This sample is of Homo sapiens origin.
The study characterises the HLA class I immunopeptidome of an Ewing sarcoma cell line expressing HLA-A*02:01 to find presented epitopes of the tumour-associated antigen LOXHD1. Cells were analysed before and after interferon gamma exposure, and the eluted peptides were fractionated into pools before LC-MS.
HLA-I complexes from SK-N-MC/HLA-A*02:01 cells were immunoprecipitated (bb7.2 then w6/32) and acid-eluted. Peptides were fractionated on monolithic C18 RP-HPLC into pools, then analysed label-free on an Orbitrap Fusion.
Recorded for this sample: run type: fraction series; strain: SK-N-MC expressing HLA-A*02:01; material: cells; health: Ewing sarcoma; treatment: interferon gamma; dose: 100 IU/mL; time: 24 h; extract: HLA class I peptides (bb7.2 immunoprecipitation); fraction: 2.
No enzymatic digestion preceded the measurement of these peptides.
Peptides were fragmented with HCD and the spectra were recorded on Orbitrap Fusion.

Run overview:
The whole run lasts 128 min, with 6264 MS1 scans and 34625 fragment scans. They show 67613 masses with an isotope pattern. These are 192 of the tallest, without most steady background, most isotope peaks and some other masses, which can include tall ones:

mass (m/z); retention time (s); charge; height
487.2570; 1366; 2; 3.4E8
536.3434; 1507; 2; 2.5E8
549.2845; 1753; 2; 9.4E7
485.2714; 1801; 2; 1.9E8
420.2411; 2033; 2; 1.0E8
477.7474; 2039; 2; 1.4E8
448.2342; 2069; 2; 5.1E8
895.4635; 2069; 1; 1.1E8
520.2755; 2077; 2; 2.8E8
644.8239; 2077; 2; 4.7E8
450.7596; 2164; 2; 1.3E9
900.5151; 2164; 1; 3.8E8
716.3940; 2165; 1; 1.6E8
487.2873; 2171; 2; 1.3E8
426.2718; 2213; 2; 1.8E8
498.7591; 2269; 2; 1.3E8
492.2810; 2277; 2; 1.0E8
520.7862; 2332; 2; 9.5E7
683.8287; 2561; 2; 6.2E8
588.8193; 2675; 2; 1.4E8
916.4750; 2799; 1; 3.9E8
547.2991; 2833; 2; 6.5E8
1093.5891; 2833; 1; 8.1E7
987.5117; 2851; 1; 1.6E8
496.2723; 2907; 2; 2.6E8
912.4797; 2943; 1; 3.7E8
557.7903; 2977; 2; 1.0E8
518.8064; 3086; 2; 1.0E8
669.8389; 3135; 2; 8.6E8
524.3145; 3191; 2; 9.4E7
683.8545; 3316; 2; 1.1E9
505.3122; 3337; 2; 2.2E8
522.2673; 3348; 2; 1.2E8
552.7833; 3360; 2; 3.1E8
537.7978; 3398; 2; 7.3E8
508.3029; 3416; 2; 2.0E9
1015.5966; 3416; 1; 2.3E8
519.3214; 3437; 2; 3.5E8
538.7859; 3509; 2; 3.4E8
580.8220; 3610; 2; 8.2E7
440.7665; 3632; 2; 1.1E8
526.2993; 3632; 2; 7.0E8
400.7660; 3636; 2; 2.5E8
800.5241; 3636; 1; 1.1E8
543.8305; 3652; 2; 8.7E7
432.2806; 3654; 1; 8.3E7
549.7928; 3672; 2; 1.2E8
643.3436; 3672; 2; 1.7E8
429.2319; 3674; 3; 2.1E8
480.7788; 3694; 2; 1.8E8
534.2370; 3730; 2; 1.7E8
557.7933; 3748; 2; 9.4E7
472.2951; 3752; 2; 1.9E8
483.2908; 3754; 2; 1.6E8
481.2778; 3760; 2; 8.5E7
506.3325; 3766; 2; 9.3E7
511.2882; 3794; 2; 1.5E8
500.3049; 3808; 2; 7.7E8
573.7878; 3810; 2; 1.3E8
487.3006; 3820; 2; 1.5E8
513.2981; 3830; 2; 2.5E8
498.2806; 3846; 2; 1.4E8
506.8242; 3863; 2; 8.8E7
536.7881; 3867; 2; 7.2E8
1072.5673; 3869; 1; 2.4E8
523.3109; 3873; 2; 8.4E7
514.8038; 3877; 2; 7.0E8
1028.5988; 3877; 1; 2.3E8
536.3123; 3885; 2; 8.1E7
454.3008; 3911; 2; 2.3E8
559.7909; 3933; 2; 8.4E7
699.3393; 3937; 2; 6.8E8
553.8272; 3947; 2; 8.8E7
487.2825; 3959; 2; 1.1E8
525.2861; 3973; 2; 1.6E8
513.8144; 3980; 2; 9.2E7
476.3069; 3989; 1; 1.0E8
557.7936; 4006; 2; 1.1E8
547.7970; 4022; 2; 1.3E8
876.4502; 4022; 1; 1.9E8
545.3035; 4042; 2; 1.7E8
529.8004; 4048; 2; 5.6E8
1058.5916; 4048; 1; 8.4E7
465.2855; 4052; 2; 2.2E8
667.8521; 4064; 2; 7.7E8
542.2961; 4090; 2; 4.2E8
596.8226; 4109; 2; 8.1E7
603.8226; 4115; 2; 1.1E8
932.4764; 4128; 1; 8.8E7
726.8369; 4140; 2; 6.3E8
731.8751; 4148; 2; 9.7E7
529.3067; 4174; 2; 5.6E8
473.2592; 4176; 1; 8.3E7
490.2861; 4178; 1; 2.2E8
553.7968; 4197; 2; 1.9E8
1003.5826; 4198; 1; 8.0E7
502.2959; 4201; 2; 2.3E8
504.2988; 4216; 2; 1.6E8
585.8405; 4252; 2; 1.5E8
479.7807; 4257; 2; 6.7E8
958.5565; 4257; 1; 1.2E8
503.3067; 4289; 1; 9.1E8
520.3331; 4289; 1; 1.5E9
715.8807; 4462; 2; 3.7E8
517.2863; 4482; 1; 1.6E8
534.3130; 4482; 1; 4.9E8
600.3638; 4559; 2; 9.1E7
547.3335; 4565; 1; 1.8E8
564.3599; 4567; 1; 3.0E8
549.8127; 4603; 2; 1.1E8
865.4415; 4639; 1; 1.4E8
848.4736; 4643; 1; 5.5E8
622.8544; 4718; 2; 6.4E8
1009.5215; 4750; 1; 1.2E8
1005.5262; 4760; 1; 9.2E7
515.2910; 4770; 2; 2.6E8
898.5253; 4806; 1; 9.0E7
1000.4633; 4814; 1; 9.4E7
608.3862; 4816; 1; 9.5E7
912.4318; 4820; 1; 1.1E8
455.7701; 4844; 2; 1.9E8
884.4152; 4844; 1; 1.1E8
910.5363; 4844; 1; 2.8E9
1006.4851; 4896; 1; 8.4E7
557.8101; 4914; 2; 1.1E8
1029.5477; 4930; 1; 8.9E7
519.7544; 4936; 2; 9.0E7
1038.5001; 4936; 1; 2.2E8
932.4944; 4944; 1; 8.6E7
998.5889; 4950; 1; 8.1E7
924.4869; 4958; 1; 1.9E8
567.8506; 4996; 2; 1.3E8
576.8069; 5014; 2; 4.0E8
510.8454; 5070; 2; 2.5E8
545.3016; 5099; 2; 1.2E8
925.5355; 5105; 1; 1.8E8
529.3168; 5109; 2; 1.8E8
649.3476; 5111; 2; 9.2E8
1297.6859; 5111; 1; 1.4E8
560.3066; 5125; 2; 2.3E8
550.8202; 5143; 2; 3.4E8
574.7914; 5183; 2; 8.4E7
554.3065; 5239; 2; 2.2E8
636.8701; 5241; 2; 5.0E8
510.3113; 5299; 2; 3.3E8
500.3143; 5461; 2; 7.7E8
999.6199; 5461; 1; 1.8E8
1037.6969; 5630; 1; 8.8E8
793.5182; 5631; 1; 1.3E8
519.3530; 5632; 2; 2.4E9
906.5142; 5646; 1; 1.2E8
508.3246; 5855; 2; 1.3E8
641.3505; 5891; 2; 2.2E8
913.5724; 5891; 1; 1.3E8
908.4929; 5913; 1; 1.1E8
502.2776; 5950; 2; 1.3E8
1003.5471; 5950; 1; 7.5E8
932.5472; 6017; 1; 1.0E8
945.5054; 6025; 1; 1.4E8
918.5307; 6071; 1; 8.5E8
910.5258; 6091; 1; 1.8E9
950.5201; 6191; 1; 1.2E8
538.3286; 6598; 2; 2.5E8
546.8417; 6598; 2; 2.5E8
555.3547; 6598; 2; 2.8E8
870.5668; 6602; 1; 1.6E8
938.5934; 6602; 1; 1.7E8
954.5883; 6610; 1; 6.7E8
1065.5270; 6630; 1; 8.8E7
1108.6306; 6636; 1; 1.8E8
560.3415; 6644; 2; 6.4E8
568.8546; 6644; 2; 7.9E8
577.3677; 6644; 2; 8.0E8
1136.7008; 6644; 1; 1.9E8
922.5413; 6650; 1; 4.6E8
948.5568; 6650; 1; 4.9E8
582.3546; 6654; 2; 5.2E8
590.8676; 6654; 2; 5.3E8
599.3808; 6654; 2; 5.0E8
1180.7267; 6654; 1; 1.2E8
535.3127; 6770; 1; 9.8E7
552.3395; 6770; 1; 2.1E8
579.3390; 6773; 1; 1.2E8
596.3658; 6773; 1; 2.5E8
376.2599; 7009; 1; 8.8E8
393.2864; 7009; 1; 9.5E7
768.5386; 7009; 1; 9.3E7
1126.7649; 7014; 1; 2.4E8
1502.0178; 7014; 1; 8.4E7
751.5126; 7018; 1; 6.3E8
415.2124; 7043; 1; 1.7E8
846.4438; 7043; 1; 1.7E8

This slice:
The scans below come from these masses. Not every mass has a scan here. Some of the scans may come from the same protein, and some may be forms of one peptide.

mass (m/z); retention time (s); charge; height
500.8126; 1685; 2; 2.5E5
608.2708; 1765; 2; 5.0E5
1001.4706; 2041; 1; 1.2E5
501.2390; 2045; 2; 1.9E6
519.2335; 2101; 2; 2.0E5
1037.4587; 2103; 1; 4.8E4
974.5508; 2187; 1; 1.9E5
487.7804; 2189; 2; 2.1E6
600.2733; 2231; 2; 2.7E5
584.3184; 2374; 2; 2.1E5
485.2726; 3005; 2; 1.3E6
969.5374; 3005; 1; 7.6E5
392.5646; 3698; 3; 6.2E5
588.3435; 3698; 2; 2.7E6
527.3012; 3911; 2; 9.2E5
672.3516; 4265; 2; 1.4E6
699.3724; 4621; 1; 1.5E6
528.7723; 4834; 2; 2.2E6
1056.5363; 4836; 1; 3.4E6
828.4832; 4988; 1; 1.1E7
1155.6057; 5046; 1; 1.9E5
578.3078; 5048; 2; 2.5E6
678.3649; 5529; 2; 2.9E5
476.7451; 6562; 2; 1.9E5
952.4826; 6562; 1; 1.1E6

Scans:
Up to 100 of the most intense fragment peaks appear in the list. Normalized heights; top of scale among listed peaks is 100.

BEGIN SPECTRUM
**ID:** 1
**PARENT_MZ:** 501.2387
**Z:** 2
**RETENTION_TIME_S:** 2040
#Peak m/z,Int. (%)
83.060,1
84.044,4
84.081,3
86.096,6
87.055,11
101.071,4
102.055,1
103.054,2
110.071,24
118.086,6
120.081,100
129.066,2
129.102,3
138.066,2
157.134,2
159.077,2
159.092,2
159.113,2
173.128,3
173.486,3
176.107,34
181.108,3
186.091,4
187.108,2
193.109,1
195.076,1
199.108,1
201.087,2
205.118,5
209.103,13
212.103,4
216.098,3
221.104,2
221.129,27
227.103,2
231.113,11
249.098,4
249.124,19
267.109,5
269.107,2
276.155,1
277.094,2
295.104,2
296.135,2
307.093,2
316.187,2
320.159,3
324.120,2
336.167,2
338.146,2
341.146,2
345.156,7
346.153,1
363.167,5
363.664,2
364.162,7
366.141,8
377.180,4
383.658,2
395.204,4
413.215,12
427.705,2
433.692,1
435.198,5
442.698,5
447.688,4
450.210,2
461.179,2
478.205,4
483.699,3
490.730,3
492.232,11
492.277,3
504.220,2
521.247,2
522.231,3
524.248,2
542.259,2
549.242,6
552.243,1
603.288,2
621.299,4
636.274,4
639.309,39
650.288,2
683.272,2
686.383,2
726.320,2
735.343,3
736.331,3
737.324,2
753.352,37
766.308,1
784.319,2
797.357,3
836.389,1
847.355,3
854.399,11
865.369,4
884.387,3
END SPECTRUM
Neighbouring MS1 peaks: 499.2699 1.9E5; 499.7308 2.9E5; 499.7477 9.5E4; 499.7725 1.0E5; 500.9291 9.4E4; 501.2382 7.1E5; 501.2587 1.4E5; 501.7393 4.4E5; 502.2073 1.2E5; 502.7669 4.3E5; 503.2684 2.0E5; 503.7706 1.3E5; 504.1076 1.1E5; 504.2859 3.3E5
Assignment: FTNPEHASV
Confidence: 0.99
From: RNA-binding protein 3 (RBM3, P98179)
Labelled peaks: 84.04 -> imm(E-H2O); 87.06 -> imm(N); 102.06 -> imm(E); 110.07 -> imm(H); 118.09 -> y1; 120.08 -> imm(F); 159.08 -> internal AS; 181.11 -> internal HA-CO; 187.11 -> y2-H2O; 199.11 -> internal PE-CO; 205.12 -> y2; 209.10 -> internal HA; 212.10 -> internal NP; 216.10 -> internal TN; 221.13 -> a2; 227.10 -> internal PE; 231.11 -> b2-H2O; 249.10 -> internal EH-H2O; 249.12 -> b2; 267.11 -> internal EH; 276.16 -> y3; 296.14 -> internal HAS; 320.16 -> y6²⁺; 338.15 -> internal EHA; 341.15 -> internal NPE; 345.16 -> b3-H2O; 346.15 -> internal PEH-H2O; 363.17 -> b3; 363.66 -> b6²⁺; 364.16 -> internal PEH; 377.18 -> y7²⁺; 395.20 -> y4-H2O; 413.22 -> y4; 427.71 -> y8²⁺; 433.69 -> b8-H2O²⁺; 435.20 -> internal PEHA; 442.70 -> b8²⁺; 478.21 -> internal NPEH; 492.23 -> prec-H2O²⁺; 522.23 -> internal PEHAS; 524.25 -> y5-H2O; 542.26 -> y5; 621.30 -> y6-H2O; 639.31 -> y6; 726.32 -> b6; 735.34 -> y7-H2O; 736.33 -> y7-NH3; 753.35 -> y7; 797.36 -> b7; 836.39 -> y8-H2O; 854.40 -> y8; 884.39 -> b8

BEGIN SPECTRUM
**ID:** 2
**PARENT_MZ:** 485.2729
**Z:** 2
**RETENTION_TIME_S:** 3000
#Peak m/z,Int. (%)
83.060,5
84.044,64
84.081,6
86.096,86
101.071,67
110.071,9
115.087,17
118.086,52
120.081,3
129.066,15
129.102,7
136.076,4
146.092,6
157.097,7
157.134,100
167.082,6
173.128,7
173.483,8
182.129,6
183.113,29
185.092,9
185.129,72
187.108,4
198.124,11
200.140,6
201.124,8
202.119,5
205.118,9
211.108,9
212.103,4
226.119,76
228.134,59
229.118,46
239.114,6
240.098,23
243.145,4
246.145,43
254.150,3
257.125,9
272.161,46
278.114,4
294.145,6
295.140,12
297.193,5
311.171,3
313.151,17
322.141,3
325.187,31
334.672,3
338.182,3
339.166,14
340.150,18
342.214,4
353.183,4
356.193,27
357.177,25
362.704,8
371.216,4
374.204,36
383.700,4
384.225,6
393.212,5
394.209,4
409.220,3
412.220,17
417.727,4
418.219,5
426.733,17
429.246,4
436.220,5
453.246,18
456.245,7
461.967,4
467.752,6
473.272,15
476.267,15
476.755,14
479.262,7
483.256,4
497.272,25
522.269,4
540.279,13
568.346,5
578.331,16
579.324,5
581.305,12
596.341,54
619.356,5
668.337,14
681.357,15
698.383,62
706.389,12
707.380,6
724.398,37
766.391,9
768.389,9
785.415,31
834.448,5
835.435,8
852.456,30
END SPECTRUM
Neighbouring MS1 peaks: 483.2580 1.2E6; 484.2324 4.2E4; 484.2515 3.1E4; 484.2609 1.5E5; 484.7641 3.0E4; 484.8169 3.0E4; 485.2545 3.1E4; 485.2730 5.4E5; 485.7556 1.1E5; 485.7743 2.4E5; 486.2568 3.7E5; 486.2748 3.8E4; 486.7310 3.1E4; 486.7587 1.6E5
Assignment: ALSPQVQQV
Confidence: 0.99
From: Spectrin beta chain, non-erythrocytic 2 (SPTBN2, O15020)
Labelled peaks: 84.04 -> imm(Q-NH3); 86.10 -> imm(L/I); 101.07 -> imm(Q); 118.09 -> y1; 157.10 -> internal SP-CO; 157.13 -> a2; 167.08 -> internal SP-H2O; 173.13 -> internal LS-CO; 183.11 -> internal LS-H2O; 185.09 -> internal SP; 185.13 -> b2; 198.12 -> internal PQ-CO; 201.12 -> internal LS; 226.12 -> internal PQ; 228.13 -> y2-H2O; 229.12 -> y2-NH3; 246.15 -> y2; 254.15 -> b3-H2O; 257.13 -> internal QQ; 272.16 -> b3; 295.14 -> internal SPQ-H2O; 313.15 -> internal SPQ; 325.19 -> internal PQV; 356.19 -> y3-H2O; 357.18 -> y3-NH3; 374.20 -> y3; 412.22 -> internal SPQV; 453.25 -> internal PQVQ; 456.25 -> y4-NH3; 473.27 -> y4; 476.27 -> prec-H2O²⁺; 476.76 -> prec-NH3²⁺; 479.26 -> b5-H2O; 497.27 -> b5; 568.35 -> a6; 578.33 -> b6-H2O; 581.31 -> internal PQVQQ; 596.34 -> b6; 681.36 -> y6-NH3; 698.38 -> y6; 706.39 -> b7-H2O; 724.40 -> b7; 768.39 -> y7-NH3; 785.42 -> y7; 834.45 -> b8-H2O; 835.44 -> b8-NH3; 852.46 -> b8

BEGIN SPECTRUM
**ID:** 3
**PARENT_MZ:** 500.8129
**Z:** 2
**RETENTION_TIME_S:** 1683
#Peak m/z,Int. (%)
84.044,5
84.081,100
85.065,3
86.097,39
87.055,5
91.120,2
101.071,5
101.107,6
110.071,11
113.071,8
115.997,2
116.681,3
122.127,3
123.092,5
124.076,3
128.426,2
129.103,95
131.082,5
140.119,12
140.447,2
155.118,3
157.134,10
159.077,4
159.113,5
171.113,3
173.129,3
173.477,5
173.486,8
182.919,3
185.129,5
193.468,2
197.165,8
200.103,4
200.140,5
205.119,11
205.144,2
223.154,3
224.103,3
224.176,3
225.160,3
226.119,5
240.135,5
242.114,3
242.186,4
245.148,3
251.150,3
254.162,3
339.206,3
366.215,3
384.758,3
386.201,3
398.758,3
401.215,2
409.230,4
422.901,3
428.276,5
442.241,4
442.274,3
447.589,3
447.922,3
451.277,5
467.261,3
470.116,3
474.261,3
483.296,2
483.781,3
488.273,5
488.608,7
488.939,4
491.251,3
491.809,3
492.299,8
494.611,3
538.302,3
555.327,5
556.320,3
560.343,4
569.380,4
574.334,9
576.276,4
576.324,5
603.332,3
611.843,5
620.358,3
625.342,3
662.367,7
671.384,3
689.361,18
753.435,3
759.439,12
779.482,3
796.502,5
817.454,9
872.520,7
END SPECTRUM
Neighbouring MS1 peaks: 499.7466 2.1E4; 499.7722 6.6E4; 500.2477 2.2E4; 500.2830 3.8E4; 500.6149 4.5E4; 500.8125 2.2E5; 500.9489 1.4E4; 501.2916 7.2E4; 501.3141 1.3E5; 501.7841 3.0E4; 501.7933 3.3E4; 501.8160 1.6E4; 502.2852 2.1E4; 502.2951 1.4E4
Assignment: KLAQKNLSV
Confidence: 0.98
From: NFX1-type zinc finger-containing protein 1 (ZNFX1, Q9P2E3)
Labelled peaks: 84.04 -> imm(Q-NH3); 84.08 -> imm(K-NH3); 86.10 -> imm(L/I); 87.06 -> imm(N); 101.07 -> imm(Q); 101.11 -> a1; 205.12 -> y2; 224.18 -> b2-H2O; 225.16 -> b2-NH3; 242.19 -> b2; 398.76 -> b7²⁺; 442.27 -> b8²⁺; 491.81 -> prec-H2O²⁺; 492.30 -> prec-NH3²⁺; 560.34 -> y5; 569.38 -> b5; 759.44 -> y7; 779.48 -> b7-NH3; 796.50 -> b7; 872.52 -> y8

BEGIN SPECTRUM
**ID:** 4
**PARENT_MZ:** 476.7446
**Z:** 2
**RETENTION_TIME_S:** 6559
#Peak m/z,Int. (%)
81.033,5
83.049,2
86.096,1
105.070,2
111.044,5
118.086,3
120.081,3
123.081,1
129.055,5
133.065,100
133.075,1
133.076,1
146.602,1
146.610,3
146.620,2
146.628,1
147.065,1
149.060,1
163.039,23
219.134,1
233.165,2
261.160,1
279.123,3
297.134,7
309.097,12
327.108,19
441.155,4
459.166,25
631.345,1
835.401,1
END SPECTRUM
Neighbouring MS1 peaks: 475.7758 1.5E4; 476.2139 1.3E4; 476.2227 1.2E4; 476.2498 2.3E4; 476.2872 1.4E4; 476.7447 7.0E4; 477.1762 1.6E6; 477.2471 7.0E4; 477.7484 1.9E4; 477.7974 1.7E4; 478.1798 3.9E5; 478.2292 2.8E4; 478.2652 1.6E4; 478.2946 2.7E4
Assignment: FLVDGVCTV
Confidence: 0.90
From: Spartin (SPART, Q8N0X7)
Labelled peaks: 86.10 -> imm(L/I); 118.09 -> y1; 120.08 -> imm(F); 219.13 -> y2; 233.17 -> a2; 261.16 -> b2; 631.35 -> b6; 835.40 -> b8

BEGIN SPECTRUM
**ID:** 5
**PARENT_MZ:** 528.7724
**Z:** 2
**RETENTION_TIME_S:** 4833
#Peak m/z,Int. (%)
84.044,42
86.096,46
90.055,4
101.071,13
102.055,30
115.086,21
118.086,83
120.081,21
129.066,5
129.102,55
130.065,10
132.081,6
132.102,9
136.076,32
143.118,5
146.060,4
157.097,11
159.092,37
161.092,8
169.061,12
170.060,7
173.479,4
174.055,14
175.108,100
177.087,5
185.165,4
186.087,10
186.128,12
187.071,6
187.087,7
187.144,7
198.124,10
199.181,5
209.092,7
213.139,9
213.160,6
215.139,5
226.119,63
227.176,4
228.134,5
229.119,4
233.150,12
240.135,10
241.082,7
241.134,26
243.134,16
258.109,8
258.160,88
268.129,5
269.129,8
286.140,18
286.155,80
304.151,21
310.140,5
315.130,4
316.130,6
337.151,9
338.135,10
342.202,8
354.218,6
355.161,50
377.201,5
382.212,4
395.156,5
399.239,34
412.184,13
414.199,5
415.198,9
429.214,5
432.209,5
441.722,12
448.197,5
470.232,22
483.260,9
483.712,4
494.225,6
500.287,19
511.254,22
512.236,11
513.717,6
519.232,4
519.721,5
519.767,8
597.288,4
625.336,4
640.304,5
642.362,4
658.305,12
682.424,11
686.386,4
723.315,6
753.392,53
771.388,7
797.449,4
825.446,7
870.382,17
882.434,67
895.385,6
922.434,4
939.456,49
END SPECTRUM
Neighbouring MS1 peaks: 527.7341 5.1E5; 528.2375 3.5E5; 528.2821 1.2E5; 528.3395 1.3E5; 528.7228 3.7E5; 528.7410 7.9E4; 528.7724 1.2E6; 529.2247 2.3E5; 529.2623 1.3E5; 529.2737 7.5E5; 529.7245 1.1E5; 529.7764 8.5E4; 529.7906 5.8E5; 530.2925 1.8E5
Assignment: WVLEPQEGV
Confidence: 0.99
From: Angio-associated migratory cell protein (AAMP, Q13685)
Labelled peaks: 84.04 -> imm(E-H2O); 86.10 -> imm(L/I); 101.07 -> imm(Q); 102.06 -> imm(E); 118.09 -> y1; 157.10 -> y2-H2O; 159.09 -> imm(W); 169.06 -> internal EG-H2O; 175.11 -> y2; 185.17 -> internal VL-CO; 187.07 -> internal EG; 198.12 -> internal PQ-CO; 213.16 -> internal VL; 215.14 -> internal LE-CO; 226.12 -> internal PQ; 243.13 -> internal LE; 258.11 -> internal QE; 258.16 -> a2; 286.14 -> y3-H2O; 286.16 -> b2; 304.15 -> y3; 315.13 -> internal QEG; 337.15 -> internal EPQ-H2O; 342.20 -> internal VLE; 355.16 -> internal EPQ; 399.24 -> b3; 412.18 -> internal PQEG; 414.20 -> y4-H2O; 432.21 -> y4; 511.25 -> y5-H2O; 512.24 -> y5-NH3; 519.77 -> prec-H2O²⁺; 625.34 -> b5; 658.31 -> y6; 753.39 -> b6; 771.39 -> y7; 882.43 -> b7; 922.43 -> b8-NH3; 939.46 -> b8

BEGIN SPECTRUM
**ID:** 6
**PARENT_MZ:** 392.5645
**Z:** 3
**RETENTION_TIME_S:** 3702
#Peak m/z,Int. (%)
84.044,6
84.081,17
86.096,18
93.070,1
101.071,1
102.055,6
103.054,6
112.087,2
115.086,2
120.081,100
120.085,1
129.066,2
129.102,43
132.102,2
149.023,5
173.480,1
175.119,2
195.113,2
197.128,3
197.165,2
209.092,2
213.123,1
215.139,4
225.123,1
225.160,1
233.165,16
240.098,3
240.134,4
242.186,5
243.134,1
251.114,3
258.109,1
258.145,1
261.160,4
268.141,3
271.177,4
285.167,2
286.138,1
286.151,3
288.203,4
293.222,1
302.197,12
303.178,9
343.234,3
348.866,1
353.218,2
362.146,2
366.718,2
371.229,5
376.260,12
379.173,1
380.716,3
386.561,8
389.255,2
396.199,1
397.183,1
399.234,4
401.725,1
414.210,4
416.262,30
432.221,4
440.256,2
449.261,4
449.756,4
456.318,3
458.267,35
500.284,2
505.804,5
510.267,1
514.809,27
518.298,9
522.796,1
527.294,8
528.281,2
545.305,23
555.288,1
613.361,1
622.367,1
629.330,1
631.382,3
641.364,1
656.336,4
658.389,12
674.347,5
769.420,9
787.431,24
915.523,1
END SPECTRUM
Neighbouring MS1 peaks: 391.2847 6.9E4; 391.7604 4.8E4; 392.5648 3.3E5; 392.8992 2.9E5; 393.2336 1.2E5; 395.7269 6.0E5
Assignment: FLKEIEQRL
Confidence: 0.99
From: FERM, ARHGEF and pleckstrin domain-containing protein 1 (FARP1, Q9Y4F1)
Labelled peaks: 84.04 -> imm(E-H2O); 84.08 -> imm(K-NH3); 86.10 -> imm(L/I); 101.07 -> imm(Q); 102.06 -> imm(E); 112.09 -> imm(R-NH3); 120.08 -> imm(F); 132.10 -> y1; 215.14 -> internal EI-CO; 225.12 -> internal EI-H2O; 233.17 -> a2; 240.10 -> internal EQ-H2O; 240.13 -> internal KE-H2O; 242.19 -> internal LK; 243.13 -> internal EI; 258.11 -> internal EQ; 258.15 -> internal KE; 261.16 -> b2; 271.18 -> y2-NH3; 285.17 -> internal QR; 288.20 -> y2; 353.22 -> internal LKE-H2O; 371.23 -> internal LKE; 380.72 -> b6²⁺; 386.56 -> prec-H2O³⁺; 389.26 -> b3; 396.20 -> internal EQR-H2O; 399.23 -> y3-NH3; 414.21 -> internal EQR; 416.26 -> y3; 449.26 -> y7-H2O²⁺; 449.76 -> y7-NH3²⁺; 458.27 -> y7²⁺; 500.28 -> b4-H2O; 505.80 -> y8-H2O²⁺; 514.81 -> y8²⁺; 518.30 -> b4; 522.80 -> b8²⁺; 527.29 -> y4-H2O; 528.28 -> y4-NH3; 545.31 -> y4; 631.38 -> b5; 641.36 -> y5-NH3; 658.39 -> y5; 769.42 -> y6-H2O; 787.43 -> y6; 915.52 -> y7

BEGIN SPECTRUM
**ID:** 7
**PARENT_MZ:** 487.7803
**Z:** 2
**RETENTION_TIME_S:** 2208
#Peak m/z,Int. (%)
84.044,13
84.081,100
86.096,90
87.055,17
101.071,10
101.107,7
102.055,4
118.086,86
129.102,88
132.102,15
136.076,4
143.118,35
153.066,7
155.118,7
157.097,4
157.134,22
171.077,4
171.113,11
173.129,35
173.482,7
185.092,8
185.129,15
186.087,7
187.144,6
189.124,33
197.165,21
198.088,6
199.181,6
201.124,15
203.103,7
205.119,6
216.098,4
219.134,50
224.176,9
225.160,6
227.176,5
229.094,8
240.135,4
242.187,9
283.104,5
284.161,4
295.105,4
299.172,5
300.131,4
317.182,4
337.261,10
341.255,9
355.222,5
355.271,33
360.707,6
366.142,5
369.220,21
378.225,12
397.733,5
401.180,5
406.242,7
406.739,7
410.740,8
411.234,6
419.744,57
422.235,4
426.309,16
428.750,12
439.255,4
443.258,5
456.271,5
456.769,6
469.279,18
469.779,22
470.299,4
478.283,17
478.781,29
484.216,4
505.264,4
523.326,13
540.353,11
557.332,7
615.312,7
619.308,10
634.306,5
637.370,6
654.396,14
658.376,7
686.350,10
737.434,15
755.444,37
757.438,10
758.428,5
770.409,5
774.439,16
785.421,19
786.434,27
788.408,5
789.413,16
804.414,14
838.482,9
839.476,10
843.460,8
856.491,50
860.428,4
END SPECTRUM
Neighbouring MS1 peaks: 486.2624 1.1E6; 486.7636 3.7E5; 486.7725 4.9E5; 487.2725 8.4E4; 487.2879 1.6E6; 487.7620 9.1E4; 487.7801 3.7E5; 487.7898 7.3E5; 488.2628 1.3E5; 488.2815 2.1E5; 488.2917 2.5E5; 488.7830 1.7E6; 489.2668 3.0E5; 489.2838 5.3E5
Assignment: KVIESTQGL
Confidence: 0.90
Next best: KIVESTQGL 0.10
From: Spectrin beta chain, non-erythrocytic 2 (SPTBN2, O15020)
Labelled peaks (first sequence): 84.04 -> imm(E-H2O); 84.08 -> imm(K-NH3); 86.10 -> imm(L/I); 101.07 -> imm(Q); 101.11 -> a1; 102.06 -> imm(E); 132.10 -> y1; 171.11 -> y2-H2O; 189.12 -> y2; 299.17 -> y3-H2O; 317.18 -> y3; 341.26 -> b3; 422.24 -> b8²⁺; 470.30 -> b4; 478.78 -> prec-H2O²⁺; 505.26 -> y5; 557.33 -> b5; 634.31 -> y6; 658.38 -> b6; 786.43 -> b7; 843.46 -> b8
Probable second peptide in the scan: KLIANNTTV/2 at m/z 487.29, with 118.09 -> y1; 219.13 -> y2; 242.19 -> b2; 355.27 -> b3; 426.31 -> b4; 540.35 -> b5; 619.31 -> y6; 654.40 -> b6; 755.44 -> b7; 856.49 -> b8

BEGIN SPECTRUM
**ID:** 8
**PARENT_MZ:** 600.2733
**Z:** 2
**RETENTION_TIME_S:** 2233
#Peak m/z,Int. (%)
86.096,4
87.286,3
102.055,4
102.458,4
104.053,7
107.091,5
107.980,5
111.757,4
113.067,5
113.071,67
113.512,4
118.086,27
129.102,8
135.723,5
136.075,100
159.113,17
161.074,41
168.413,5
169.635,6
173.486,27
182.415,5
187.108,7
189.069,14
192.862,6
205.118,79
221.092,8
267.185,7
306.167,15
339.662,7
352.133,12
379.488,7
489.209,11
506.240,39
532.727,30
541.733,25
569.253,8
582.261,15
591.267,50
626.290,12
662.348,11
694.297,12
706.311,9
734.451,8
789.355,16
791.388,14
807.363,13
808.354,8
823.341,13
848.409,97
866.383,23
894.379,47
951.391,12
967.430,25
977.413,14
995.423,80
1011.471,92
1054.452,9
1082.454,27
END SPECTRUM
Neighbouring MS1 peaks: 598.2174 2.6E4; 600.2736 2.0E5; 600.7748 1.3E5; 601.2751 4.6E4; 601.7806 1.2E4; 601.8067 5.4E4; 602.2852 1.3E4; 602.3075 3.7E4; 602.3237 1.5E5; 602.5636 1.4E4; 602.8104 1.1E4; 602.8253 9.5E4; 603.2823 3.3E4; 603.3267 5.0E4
Assignment: GMYGEREATSV
Confidence: 0.99
From: Protein phosphatase 1 regulatory subunit 15A (PPP1R15A, O75807)
Labelled peaks: 102.06 -> imm(E); 104.05 -> imm(M); 118.09 -> y1; 136.08 -> imm(Y); 161.07 -> a2; 187.11 -> y2-H2O; 189.07 -> b2; 205.12 -> y2; 221.09 -> internal YG; 306.17 -> y3; 352.13 -> b3; 489.21 -> b9-H2O²⁺; 506.24 -> y5; 532.73 -> b10-H2O²⁺; 541.73 -> b10²⁺; 591.27 -> prec-H2O²⁺; 662.35 -> y6; 694.30 -> b6; 791.39 -> y7; 823.34 -> b7; 848.41 -> y8; 866.38 -> a8; 894.38 -> b8; 967.43 -> a9; 977.41 -> b9-H2O; 995.42 -> b9; 1011.47 -> y9; 1082.45 -> b10

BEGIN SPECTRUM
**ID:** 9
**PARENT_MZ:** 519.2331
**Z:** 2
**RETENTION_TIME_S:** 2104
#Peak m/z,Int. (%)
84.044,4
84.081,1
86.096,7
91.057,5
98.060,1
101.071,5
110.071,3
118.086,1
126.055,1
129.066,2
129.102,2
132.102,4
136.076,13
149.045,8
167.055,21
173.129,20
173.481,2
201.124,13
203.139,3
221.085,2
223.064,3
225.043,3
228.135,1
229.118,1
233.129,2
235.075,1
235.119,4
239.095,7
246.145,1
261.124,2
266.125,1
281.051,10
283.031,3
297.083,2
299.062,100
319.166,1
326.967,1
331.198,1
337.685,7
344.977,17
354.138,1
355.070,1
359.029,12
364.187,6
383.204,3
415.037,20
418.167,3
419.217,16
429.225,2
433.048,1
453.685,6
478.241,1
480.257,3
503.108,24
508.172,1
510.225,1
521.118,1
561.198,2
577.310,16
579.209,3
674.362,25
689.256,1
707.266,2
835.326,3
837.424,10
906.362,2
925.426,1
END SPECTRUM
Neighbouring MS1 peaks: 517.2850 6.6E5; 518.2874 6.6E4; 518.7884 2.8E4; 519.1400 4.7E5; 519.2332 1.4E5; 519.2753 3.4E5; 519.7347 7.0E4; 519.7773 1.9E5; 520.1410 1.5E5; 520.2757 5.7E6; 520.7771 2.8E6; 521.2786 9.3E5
Assignment: SM[Oxidation]TDGAQQAL
Confidence: 0.90
From: Replication factor C subunit 2 (RFC2, P35250)
Labelled peaks: 84.04 -> imm(Q-NH3); 86.10 -> imm(L/I); 101.07 -> imm(Q); 132.10 -> y1; 203.14 -> y2; 235.08 -> b2; 331.20 -> y3; 508.17 -> b5; 510.23 -> prec-H2O²⁺; 561.20 -> b6-H2O; 579.21 -> b6; 689.26 -> b7-H2O; 707.27 -> b7; 835.33 -> b8; 906.36 -> b9
Probable second peptide in the scan: TVYPPPHQV/2 at m/z 519.28, with 118.09 -> y1; 201.12 -> b2; 246.15 -> y2; 364.19 -> b3; 383.20 -> y3; 480.26 -> y4; 577.31 -> y5; 674.36 -> y6; 837.42 -> y7

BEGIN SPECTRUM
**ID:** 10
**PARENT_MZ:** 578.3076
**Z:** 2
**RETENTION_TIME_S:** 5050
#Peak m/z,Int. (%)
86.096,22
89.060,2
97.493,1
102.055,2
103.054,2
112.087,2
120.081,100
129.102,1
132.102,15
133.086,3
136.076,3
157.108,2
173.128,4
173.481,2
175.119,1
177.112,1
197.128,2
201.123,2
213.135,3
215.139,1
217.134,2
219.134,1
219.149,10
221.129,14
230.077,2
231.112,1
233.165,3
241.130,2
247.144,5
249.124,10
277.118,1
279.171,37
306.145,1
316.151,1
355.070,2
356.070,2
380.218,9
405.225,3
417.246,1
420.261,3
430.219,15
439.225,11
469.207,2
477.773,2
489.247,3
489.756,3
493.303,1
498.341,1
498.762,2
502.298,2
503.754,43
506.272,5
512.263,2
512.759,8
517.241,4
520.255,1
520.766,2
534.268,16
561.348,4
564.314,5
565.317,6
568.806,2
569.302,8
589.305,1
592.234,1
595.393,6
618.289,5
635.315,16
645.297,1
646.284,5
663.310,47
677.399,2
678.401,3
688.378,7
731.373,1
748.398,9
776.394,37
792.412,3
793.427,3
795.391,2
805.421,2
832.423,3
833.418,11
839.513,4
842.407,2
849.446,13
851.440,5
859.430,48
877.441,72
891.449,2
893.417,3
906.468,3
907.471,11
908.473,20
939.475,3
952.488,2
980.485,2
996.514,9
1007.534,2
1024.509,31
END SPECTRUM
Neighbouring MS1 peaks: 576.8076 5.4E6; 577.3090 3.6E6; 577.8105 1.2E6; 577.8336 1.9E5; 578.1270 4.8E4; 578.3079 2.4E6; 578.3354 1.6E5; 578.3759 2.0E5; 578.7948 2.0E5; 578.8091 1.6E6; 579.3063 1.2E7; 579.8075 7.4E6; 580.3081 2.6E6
Assignment: RTFEEITFL
Confidence: 0.99
From: Receptor-interacting serine/threonine-protein kinase 2 (RIPK2, O43353)
Labelled peaks: 86.10 -> imm(L/I); 102.06 -> imm(E); 112.09 -> imm(R-NH3); 120.08 -> imm(F); 132.10 -> y1; 197.13 -> internal IT-H2O; 215.14 -> internal IT; 221.13 -> internal TF-CO; 231.11 -> internal TF-H2O; 241.13 -> b2-NH3; 249.12 -> internal TF; 277.12 -> internal FE; 279.17 -> y2; 380.22 -> y3; 405.23 -> b3; 430.22 -> b7-H2O²⁺; 439.23 -> b7²⁺; 493.30 -> y4; 503.75 -> b8-H2O²⁺; 506.27 -> a4; 512.76 -> b8²⁺; 517.24 -> b4-NH3; 534.27 -> b4; 569.30 -> prec-H2O²⁺; 635.32 -> a5; 645.30 -> b5-H2O; 646.28 -> b5-NH3; 663.31 -> b5; 748.40 -> a6; 776.39 -> b6; 849.45 -> a7; 859.43 -> b7-H2O; 877.44 -> b7; 996.51 -> a8; 1024.51 -> b8
Probable second peptide in the scan: FVNDIFERI/2 at m/z 576.81, with 247.14 -> b2; 417.25 -> y3; 564.31 -> y4; 677.40 -> y5; 906.47 -> y7

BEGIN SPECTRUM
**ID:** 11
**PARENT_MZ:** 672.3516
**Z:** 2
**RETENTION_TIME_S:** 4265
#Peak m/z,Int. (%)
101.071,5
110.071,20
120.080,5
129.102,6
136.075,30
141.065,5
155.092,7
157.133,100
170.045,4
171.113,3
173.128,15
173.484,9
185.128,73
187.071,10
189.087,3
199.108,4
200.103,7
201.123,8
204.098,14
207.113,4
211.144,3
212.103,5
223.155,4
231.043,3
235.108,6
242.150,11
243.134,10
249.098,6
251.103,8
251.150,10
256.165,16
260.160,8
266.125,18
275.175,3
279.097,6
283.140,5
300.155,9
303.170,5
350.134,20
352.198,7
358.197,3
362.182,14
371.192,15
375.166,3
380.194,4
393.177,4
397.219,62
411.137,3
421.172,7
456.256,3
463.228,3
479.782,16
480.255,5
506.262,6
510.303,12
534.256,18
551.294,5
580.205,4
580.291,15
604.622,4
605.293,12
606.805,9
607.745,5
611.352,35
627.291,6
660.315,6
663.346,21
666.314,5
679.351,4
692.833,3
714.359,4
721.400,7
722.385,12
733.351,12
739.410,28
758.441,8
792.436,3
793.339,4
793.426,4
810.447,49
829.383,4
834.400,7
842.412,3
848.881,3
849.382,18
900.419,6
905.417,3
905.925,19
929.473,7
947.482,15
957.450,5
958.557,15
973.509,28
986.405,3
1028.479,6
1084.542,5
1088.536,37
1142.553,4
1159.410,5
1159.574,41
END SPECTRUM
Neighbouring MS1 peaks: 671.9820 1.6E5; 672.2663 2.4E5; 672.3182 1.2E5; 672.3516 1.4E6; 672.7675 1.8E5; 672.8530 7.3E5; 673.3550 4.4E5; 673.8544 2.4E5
Assignment: ALADYAQTIHQL
Confidence: 0.99
From: Spectrin beta chain, non-erythrocytic 2 (SPTBN2, O15020)
Labelled peaks: 101.07 -> imm(Q); 110.07 -> imm(H); 136.08 -> imm(Y); 157.13 -> a2; 185.13 -> b2; 187.07 -> internal AD; 200.10 -> internal AQ; 207.11 -> internal YA-CO; 223.16 -> internal IH-CO; 235.11 -> internal YA; 242.15 -> y2-H2O; 243.13 -> y2-NH3; 251.10 -> internal DY-CO; 251.15 -> internal IH; 256.17 -> b3; 260.16 -> y2; 266.13 -> internal HQ; 279.10 -> internal DY; 300.16 -> internal LAD; 350.13 -> internal ADY; 352.20 -> internal TIH; 371.19 -> b4; 380.19 -> y3-NH3; 397.22 -> y3; 421.17 -> internal ADYA; 480.26 -> internal QTIH; 506.26 -> a5; 510.30 -> y4; 534.26 -> b5; 580.29 -> y10²⁺; 605.29 -> b6; 606.81 -> b11²⁺; 611.35 -> y5; 663.35 -> prec-H2O²⁺; 721.40 -> y6-H2O; 722.39 -> y6-NH3; 733.35 -> b7; 739.41 -> y6; 792.44 -> y7-H2O; 793.43 -> y7-NH3; 810.45 -> y7; 834.40 -> b8; 929.47 -> b9-H2O; 947.48 -> b9; 973.51 -> y8; 1084.54 -> b10; 1088.54 -> y9; 1142.55 -> y10-NH3; 1159.57 -> y10

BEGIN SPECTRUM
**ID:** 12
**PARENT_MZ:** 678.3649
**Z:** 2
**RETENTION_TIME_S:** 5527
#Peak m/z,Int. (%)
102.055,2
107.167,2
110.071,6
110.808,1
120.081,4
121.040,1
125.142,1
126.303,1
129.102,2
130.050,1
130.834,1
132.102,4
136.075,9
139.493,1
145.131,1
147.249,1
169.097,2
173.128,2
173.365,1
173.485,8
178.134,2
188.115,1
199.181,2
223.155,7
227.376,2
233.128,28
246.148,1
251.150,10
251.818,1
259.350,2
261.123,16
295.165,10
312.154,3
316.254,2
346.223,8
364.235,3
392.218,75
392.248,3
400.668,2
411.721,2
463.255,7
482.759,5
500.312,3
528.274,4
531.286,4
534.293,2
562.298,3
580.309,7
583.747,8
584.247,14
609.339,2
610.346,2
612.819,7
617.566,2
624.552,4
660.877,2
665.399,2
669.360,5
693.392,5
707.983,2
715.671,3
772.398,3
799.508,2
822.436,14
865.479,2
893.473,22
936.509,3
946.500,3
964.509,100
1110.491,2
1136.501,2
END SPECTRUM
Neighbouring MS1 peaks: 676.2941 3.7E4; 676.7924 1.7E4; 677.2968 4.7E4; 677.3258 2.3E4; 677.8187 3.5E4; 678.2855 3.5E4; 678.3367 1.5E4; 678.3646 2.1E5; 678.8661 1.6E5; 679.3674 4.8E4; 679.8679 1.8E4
Assignment: HLLSELEAAPYL
Confidence: 0.99
From: General transcription factor 3C polypeptide 2 (GTF3C2, Q8WUA4)
Labelled peaks: 102.06 -> imm(E); 110.07 -> imm(H); 132.10 -> y1; 136.08 -> imm(Y); 169.10 -> internal AP; 223.16 -> a2; 233.13 -> internal PY-CO; 251.15 -> b2; 261.12 -> internal PY; 295.17 -> y2; 346.22 -> b3-H2O; 364.24 -> b3; 392.22 -> y3; 411.72 -> b7²⁺; 463.26 -> y4; 482.76 -> b9²⁺; 531.29 -> b10²⁺; 534.29 -> y5; 562.30 -> b5-H2O; 580.31 -> b5; 612.82 -> b11²⁺; 665.40 -> a6; 669.36 -> prec-H2O²⁺; 693.39 -> b6; 822.44 -> b7; 865.48 -> a8; 893.47 -> b8; 936.51 -> a9; 946.50 -> b9-H2O; 964.51 -> b9

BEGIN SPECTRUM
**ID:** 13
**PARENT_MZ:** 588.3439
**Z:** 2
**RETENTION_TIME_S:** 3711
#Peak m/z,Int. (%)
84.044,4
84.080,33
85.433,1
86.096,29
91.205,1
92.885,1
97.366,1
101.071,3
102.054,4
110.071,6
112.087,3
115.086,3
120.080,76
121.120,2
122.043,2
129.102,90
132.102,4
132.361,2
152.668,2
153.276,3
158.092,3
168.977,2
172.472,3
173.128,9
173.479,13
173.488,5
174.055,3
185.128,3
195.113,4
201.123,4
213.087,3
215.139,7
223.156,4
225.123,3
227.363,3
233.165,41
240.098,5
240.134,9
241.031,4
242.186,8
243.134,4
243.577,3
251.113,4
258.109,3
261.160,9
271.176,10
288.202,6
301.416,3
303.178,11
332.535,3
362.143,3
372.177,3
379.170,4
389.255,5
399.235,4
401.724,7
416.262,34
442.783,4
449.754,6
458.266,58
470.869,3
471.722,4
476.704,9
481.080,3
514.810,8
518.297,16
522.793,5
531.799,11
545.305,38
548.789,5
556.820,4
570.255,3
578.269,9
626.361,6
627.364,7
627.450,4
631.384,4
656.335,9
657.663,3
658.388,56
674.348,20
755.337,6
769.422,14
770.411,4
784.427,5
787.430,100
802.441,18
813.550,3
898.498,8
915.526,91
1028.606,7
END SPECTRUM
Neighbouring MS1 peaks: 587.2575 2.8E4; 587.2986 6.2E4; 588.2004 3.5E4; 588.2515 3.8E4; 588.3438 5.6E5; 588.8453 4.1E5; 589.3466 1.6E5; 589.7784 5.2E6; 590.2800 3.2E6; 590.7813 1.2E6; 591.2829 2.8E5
Same neutral mass as scan 6, at another charge and at about the same time. Recurring here: scan 6's y2, y3, y4, y5, y6, y7, y7²⁺ and y8²⁺.
Assignment: FLKEIEQRL
Confidence: 0.99
From: FERM, ARHGEF and pleckstrin domain-containing protein 1 (FARP1, Q9Y4F1)
Labelled peaks: 84.04 -> imm(E-H2O); 84.08 -> imm(K-NH3); 86.10 -> imm(L/I); 101.07 -> imm(Q); 102.05 -> imm(E); 112.09 -> imm(R-NH3); 120.08 -> imm(F); 132.10 -> y1; 215.14 -> internal EI-CO; 225.12 -> internal EI-H2O; 233.17 -> a2; 240.10 -> internal EQ-H2O; 242.19 -> internal LK; 243.13 -> internal EI; 258.11 -> internal EQ; 261.16 -> b2; 271.18 -> y2-NH3; 288.20 -> y2; 372.18 -> internal EIE; 389.26 -> b3; 399.24 -> y3-NH3; 416.26 -> y3; 449.75 -> y7-NH3²⁺; 458.27 -> y7²⁺; 514.81 -> y8²⁺; 518.30 -> b4; 522.79 -> b8²⁺; 545.31 -> y4; 631.38 -> b5; 658.39 -> y5; 769.42 -> y6-H2O; 770.41 -> y6-NH3; 787.43 -> y6; 898.50 -> y7-NH3; 915.53 -> y7; 1028.61 -> y8

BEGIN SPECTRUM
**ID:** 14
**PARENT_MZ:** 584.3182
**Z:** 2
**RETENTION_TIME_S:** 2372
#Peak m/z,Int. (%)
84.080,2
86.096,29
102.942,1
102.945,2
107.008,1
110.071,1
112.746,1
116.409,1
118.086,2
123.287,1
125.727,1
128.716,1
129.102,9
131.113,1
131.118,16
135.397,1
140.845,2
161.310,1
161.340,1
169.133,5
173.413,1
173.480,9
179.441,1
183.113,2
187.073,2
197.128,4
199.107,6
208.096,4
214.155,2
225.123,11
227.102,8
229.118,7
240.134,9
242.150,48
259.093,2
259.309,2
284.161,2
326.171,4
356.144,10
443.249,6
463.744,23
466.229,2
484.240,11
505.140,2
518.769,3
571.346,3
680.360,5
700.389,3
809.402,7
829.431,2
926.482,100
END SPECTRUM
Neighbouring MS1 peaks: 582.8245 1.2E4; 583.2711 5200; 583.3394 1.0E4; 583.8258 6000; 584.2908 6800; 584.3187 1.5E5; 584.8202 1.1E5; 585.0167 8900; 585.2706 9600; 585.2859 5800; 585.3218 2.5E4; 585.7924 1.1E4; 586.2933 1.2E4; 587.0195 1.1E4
Assignment: IQPEEKPVEV
Confidence: 0.99
From: Spartin (SPART, Q8N0X7)
Labelled peaks: 84.08 -> imm(K-NH3); 86.10 -> imm(L/I); 118.09 -> y1; 169.13 -> internal PV-CO; 197.13 -> internal PV; 199.11 -> internal PE-CO; 214.16 -> a2; 225.12 -> b2-NH3; 227.10 -> internal PE; 229.12 -> y2-H2O; 242.15 -> b2; 259.09 -> internal EE; 326.17 -> internal PVE; 356.14 -> internal PEE; 443.25 -> y4; 463.74 -> y8²⁺; 484.24 -> internal PEEK; 518.77 -> y9-H2O²⁺; 571.35 -> y5; 680.36 -> internal PEEKPV; 700.39 -> y6; 829.43 -> y7; 926.48 -> y8

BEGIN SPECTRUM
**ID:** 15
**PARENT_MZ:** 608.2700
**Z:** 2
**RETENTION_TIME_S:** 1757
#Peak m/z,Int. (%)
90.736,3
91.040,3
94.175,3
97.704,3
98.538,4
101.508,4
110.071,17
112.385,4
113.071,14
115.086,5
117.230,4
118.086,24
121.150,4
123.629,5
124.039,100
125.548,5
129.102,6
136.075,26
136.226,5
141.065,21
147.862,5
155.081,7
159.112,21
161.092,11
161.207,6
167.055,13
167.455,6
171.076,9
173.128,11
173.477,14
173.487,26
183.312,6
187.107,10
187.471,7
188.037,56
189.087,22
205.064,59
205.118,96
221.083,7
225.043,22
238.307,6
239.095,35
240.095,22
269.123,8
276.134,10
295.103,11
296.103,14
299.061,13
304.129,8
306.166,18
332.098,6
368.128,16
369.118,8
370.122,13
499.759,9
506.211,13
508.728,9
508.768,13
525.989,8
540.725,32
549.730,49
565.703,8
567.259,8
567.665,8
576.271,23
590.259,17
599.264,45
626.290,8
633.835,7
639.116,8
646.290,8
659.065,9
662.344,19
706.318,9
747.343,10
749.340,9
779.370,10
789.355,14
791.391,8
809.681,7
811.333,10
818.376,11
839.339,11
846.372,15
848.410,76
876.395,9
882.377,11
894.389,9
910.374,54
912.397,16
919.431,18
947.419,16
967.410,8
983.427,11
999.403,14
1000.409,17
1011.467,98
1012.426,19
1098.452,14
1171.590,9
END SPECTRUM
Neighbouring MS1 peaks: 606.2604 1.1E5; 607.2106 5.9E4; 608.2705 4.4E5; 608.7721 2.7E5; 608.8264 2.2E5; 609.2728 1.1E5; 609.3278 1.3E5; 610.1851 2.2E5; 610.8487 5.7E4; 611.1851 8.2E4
Compared with scan 8, this peptide measures about 15.99 Da heavier. The peaks in common include that scan's y1, y2, y3, y6, y7, y8 and y9. Shifted by that mass: scan 8's b2 to 205.06, b3 to 368.13, b7 to 839.34, b8 to 910.37, b10 to 1098.45.
Assignment: GM[Oxidation]YGEREATSV
Confidence: 0.99
From: Protein phosphatase 1 regulatory subunit 15A (PPP1R15A, O75807)
Labelled peaks: 118.09 -> y1; 136.08 -> imm(Y); 141.07 -> b2-CH4SO; 187.11 -> y2-H2O; 205.06 -> b2; 205.12 -> y2; 304.13 -> b3-CH4SO; 306.17 -> y3; 368.13 -> b3; 506.21 -> b9²⁺; 540.73 -> b10-H2O²⁺; 549.73 -> b10²⁺; 576.27 -> prec-CH4SO²⁺; 599.26 -> prec-H2O²⁺; 646.29 -> b6-CH4SO; 662.34 -> y6; 791.39 -> y7; 839.34 -> b7; 846.37 -> b8-CH4SO; 848.41 -> y8; 882.38 -> a8; 910.37 -> b8; 947.42 -> b9-CH4SO; 1011.47 -> y9; 1098.45 -> b10

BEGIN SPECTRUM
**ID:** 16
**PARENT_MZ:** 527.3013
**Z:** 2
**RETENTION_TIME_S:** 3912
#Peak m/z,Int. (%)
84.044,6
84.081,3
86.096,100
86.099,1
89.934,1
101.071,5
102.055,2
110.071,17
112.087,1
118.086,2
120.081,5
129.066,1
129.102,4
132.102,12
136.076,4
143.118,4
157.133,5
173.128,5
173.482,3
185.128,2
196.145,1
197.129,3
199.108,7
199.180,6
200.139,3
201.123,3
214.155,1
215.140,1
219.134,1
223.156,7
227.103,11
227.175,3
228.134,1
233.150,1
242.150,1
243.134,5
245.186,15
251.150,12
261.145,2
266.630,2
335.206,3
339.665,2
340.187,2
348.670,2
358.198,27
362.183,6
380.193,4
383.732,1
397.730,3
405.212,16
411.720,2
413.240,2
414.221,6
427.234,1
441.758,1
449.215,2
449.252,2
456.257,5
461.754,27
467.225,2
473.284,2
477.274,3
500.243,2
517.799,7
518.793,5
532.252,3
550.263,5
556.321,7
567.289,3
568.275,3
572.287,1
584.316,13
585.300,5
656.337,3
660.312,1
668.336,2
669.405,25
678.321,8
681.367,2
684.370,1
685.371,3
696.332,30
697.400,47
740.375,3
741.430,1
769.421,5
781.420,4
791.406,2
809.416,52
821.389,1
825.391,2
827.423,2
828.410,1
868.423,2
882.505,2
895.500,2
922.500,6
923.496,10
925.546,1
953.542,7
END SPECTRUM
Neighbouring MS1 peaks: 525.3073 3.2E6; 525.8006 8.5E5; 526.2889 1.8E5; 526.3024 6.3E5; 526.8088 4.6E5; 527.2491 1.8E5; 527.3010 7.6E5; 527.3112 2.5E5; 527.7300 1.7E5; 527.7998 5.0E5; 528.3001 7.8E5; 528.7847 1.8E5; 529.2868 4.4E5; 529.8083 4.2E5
Assignment: HLESTQILL
Confidence: 0.99
From: Ankyrin repeat and SOCS box protein 1 (ASB1, Q9Y576)
Labelled peaks: 84.04 -> imm(E-H2O); 86.10 -> imm(L/I); 101.07 -> imm(Q); 102.06 -> imm(E); 110.07 -> imm(H); 132.10 -> y1; 214.16 -> internal QI-CO; 215.14 -> internal LE-CO; 223.16 -> a2; 227.18 -> y2-H2O; 242.15 -> internal QI; 243.13 -> internal LE; 245.19 -> y2; 251.15 -> b2; 339.67 -> b6-H2O²⁺; 348.67 -> b6²⁺; 362.18 -> b3-H2O; 380.19 -> b3; 405.21 -> b7²⁺; 449.22 -> b4-H2O; 461.75 -> b8²⁺; 467.23 -> b4; 518.79 -> prec-NH3²⁺; 550.26 -> b5-H2O; 568.28 -> b5; 668.34 -> a6; 678.32 -> b6-H2O; 696.33 -> b6; 781.42 -> a7; 791.41 -> b7-H2O; 809.42 -> b7; 922.50 -> b8

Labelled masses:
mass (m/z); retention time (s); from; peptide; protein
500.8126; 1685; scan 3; KLAQKNLSV; ZNFX1
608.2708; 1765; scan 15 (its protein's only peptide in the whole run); GM[Oxidation]YGEREATSV; PPP1R15A (rests on one peptide)
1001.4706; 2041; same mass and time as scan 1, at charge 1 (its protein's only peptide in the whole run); FTNPEHASV; RBM3 (rests on one peptide)
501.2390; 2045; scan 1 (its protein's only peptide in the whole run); FTNPEHASV; RBM3 (rests on one peptide)
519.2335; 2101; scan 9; SM[Oxidation]TDGAQQAL; RFC2
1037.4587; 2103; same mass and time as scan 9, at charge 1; SM[Oxidation]TDGAQQAL; RFC2
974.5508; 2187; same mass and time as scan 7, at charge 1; KVIESTQGL; SPTBN2
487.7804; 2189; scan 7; KVIESTQGL; SPTBN2
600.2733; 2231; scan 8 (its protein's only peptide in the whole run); GMYGEREATSV; PPP1R15A (rests on one peptide)
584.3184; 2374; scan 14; IQPEEKPVEV; SPART
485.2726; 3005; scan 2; ALSPQVQQV; SPTBN2
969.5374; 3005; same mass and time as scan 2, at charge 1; ALSPQVQQV; SPTBN2
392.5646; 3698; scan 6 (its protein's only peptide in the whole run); FLKEIEQRL; FARP1 (rests on one peptide)
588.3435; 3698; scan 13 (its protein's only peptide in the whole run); FLKEIEQRL; FARP1 (rests on one peptide)
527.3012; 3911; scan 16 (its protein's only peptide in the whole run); HLESTQILL; ASB1 (rests on one peptide)
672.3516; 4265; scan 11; ALADYAQTIHQL; SPTBN2
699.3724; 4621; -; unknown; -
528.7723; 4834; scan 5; WVLEPQEGV; AAMP
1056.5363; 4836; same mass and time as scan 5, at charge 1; WVLEPQEGV; AAMP
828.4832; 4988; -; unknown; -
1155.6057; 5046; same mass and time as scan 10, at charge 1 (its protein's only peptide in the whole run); RTFEEITFL; RIPK2 (rests on one peptide)
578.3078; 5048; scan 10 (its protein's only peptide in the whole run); RTFEEITFL; RIPK2 (rests on one peptide)
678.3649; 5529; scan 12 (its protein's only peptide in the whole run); HLLSELEAAPYL; GTF3C2 (rests on one peptide)
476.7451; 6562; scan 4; FLVDGVCTV; SPART
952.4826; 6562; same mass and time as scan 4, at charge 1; FLVDGVCTV; SPART

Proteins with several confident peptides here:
- Scans 2, 7 and 11: 3 peptides of Spectrin beta chain, non-erythrocytic 2 (SPTBN2, O15020). These scans cover residues 979-987, 1636-1647 and 1851-1859 of its 2390 residues.
- Scans 4 and 14: 2 peptides of Spartin (SPART, Q8N0X7). These scans cover residues 460-469 and 493-501 of its 666 residues.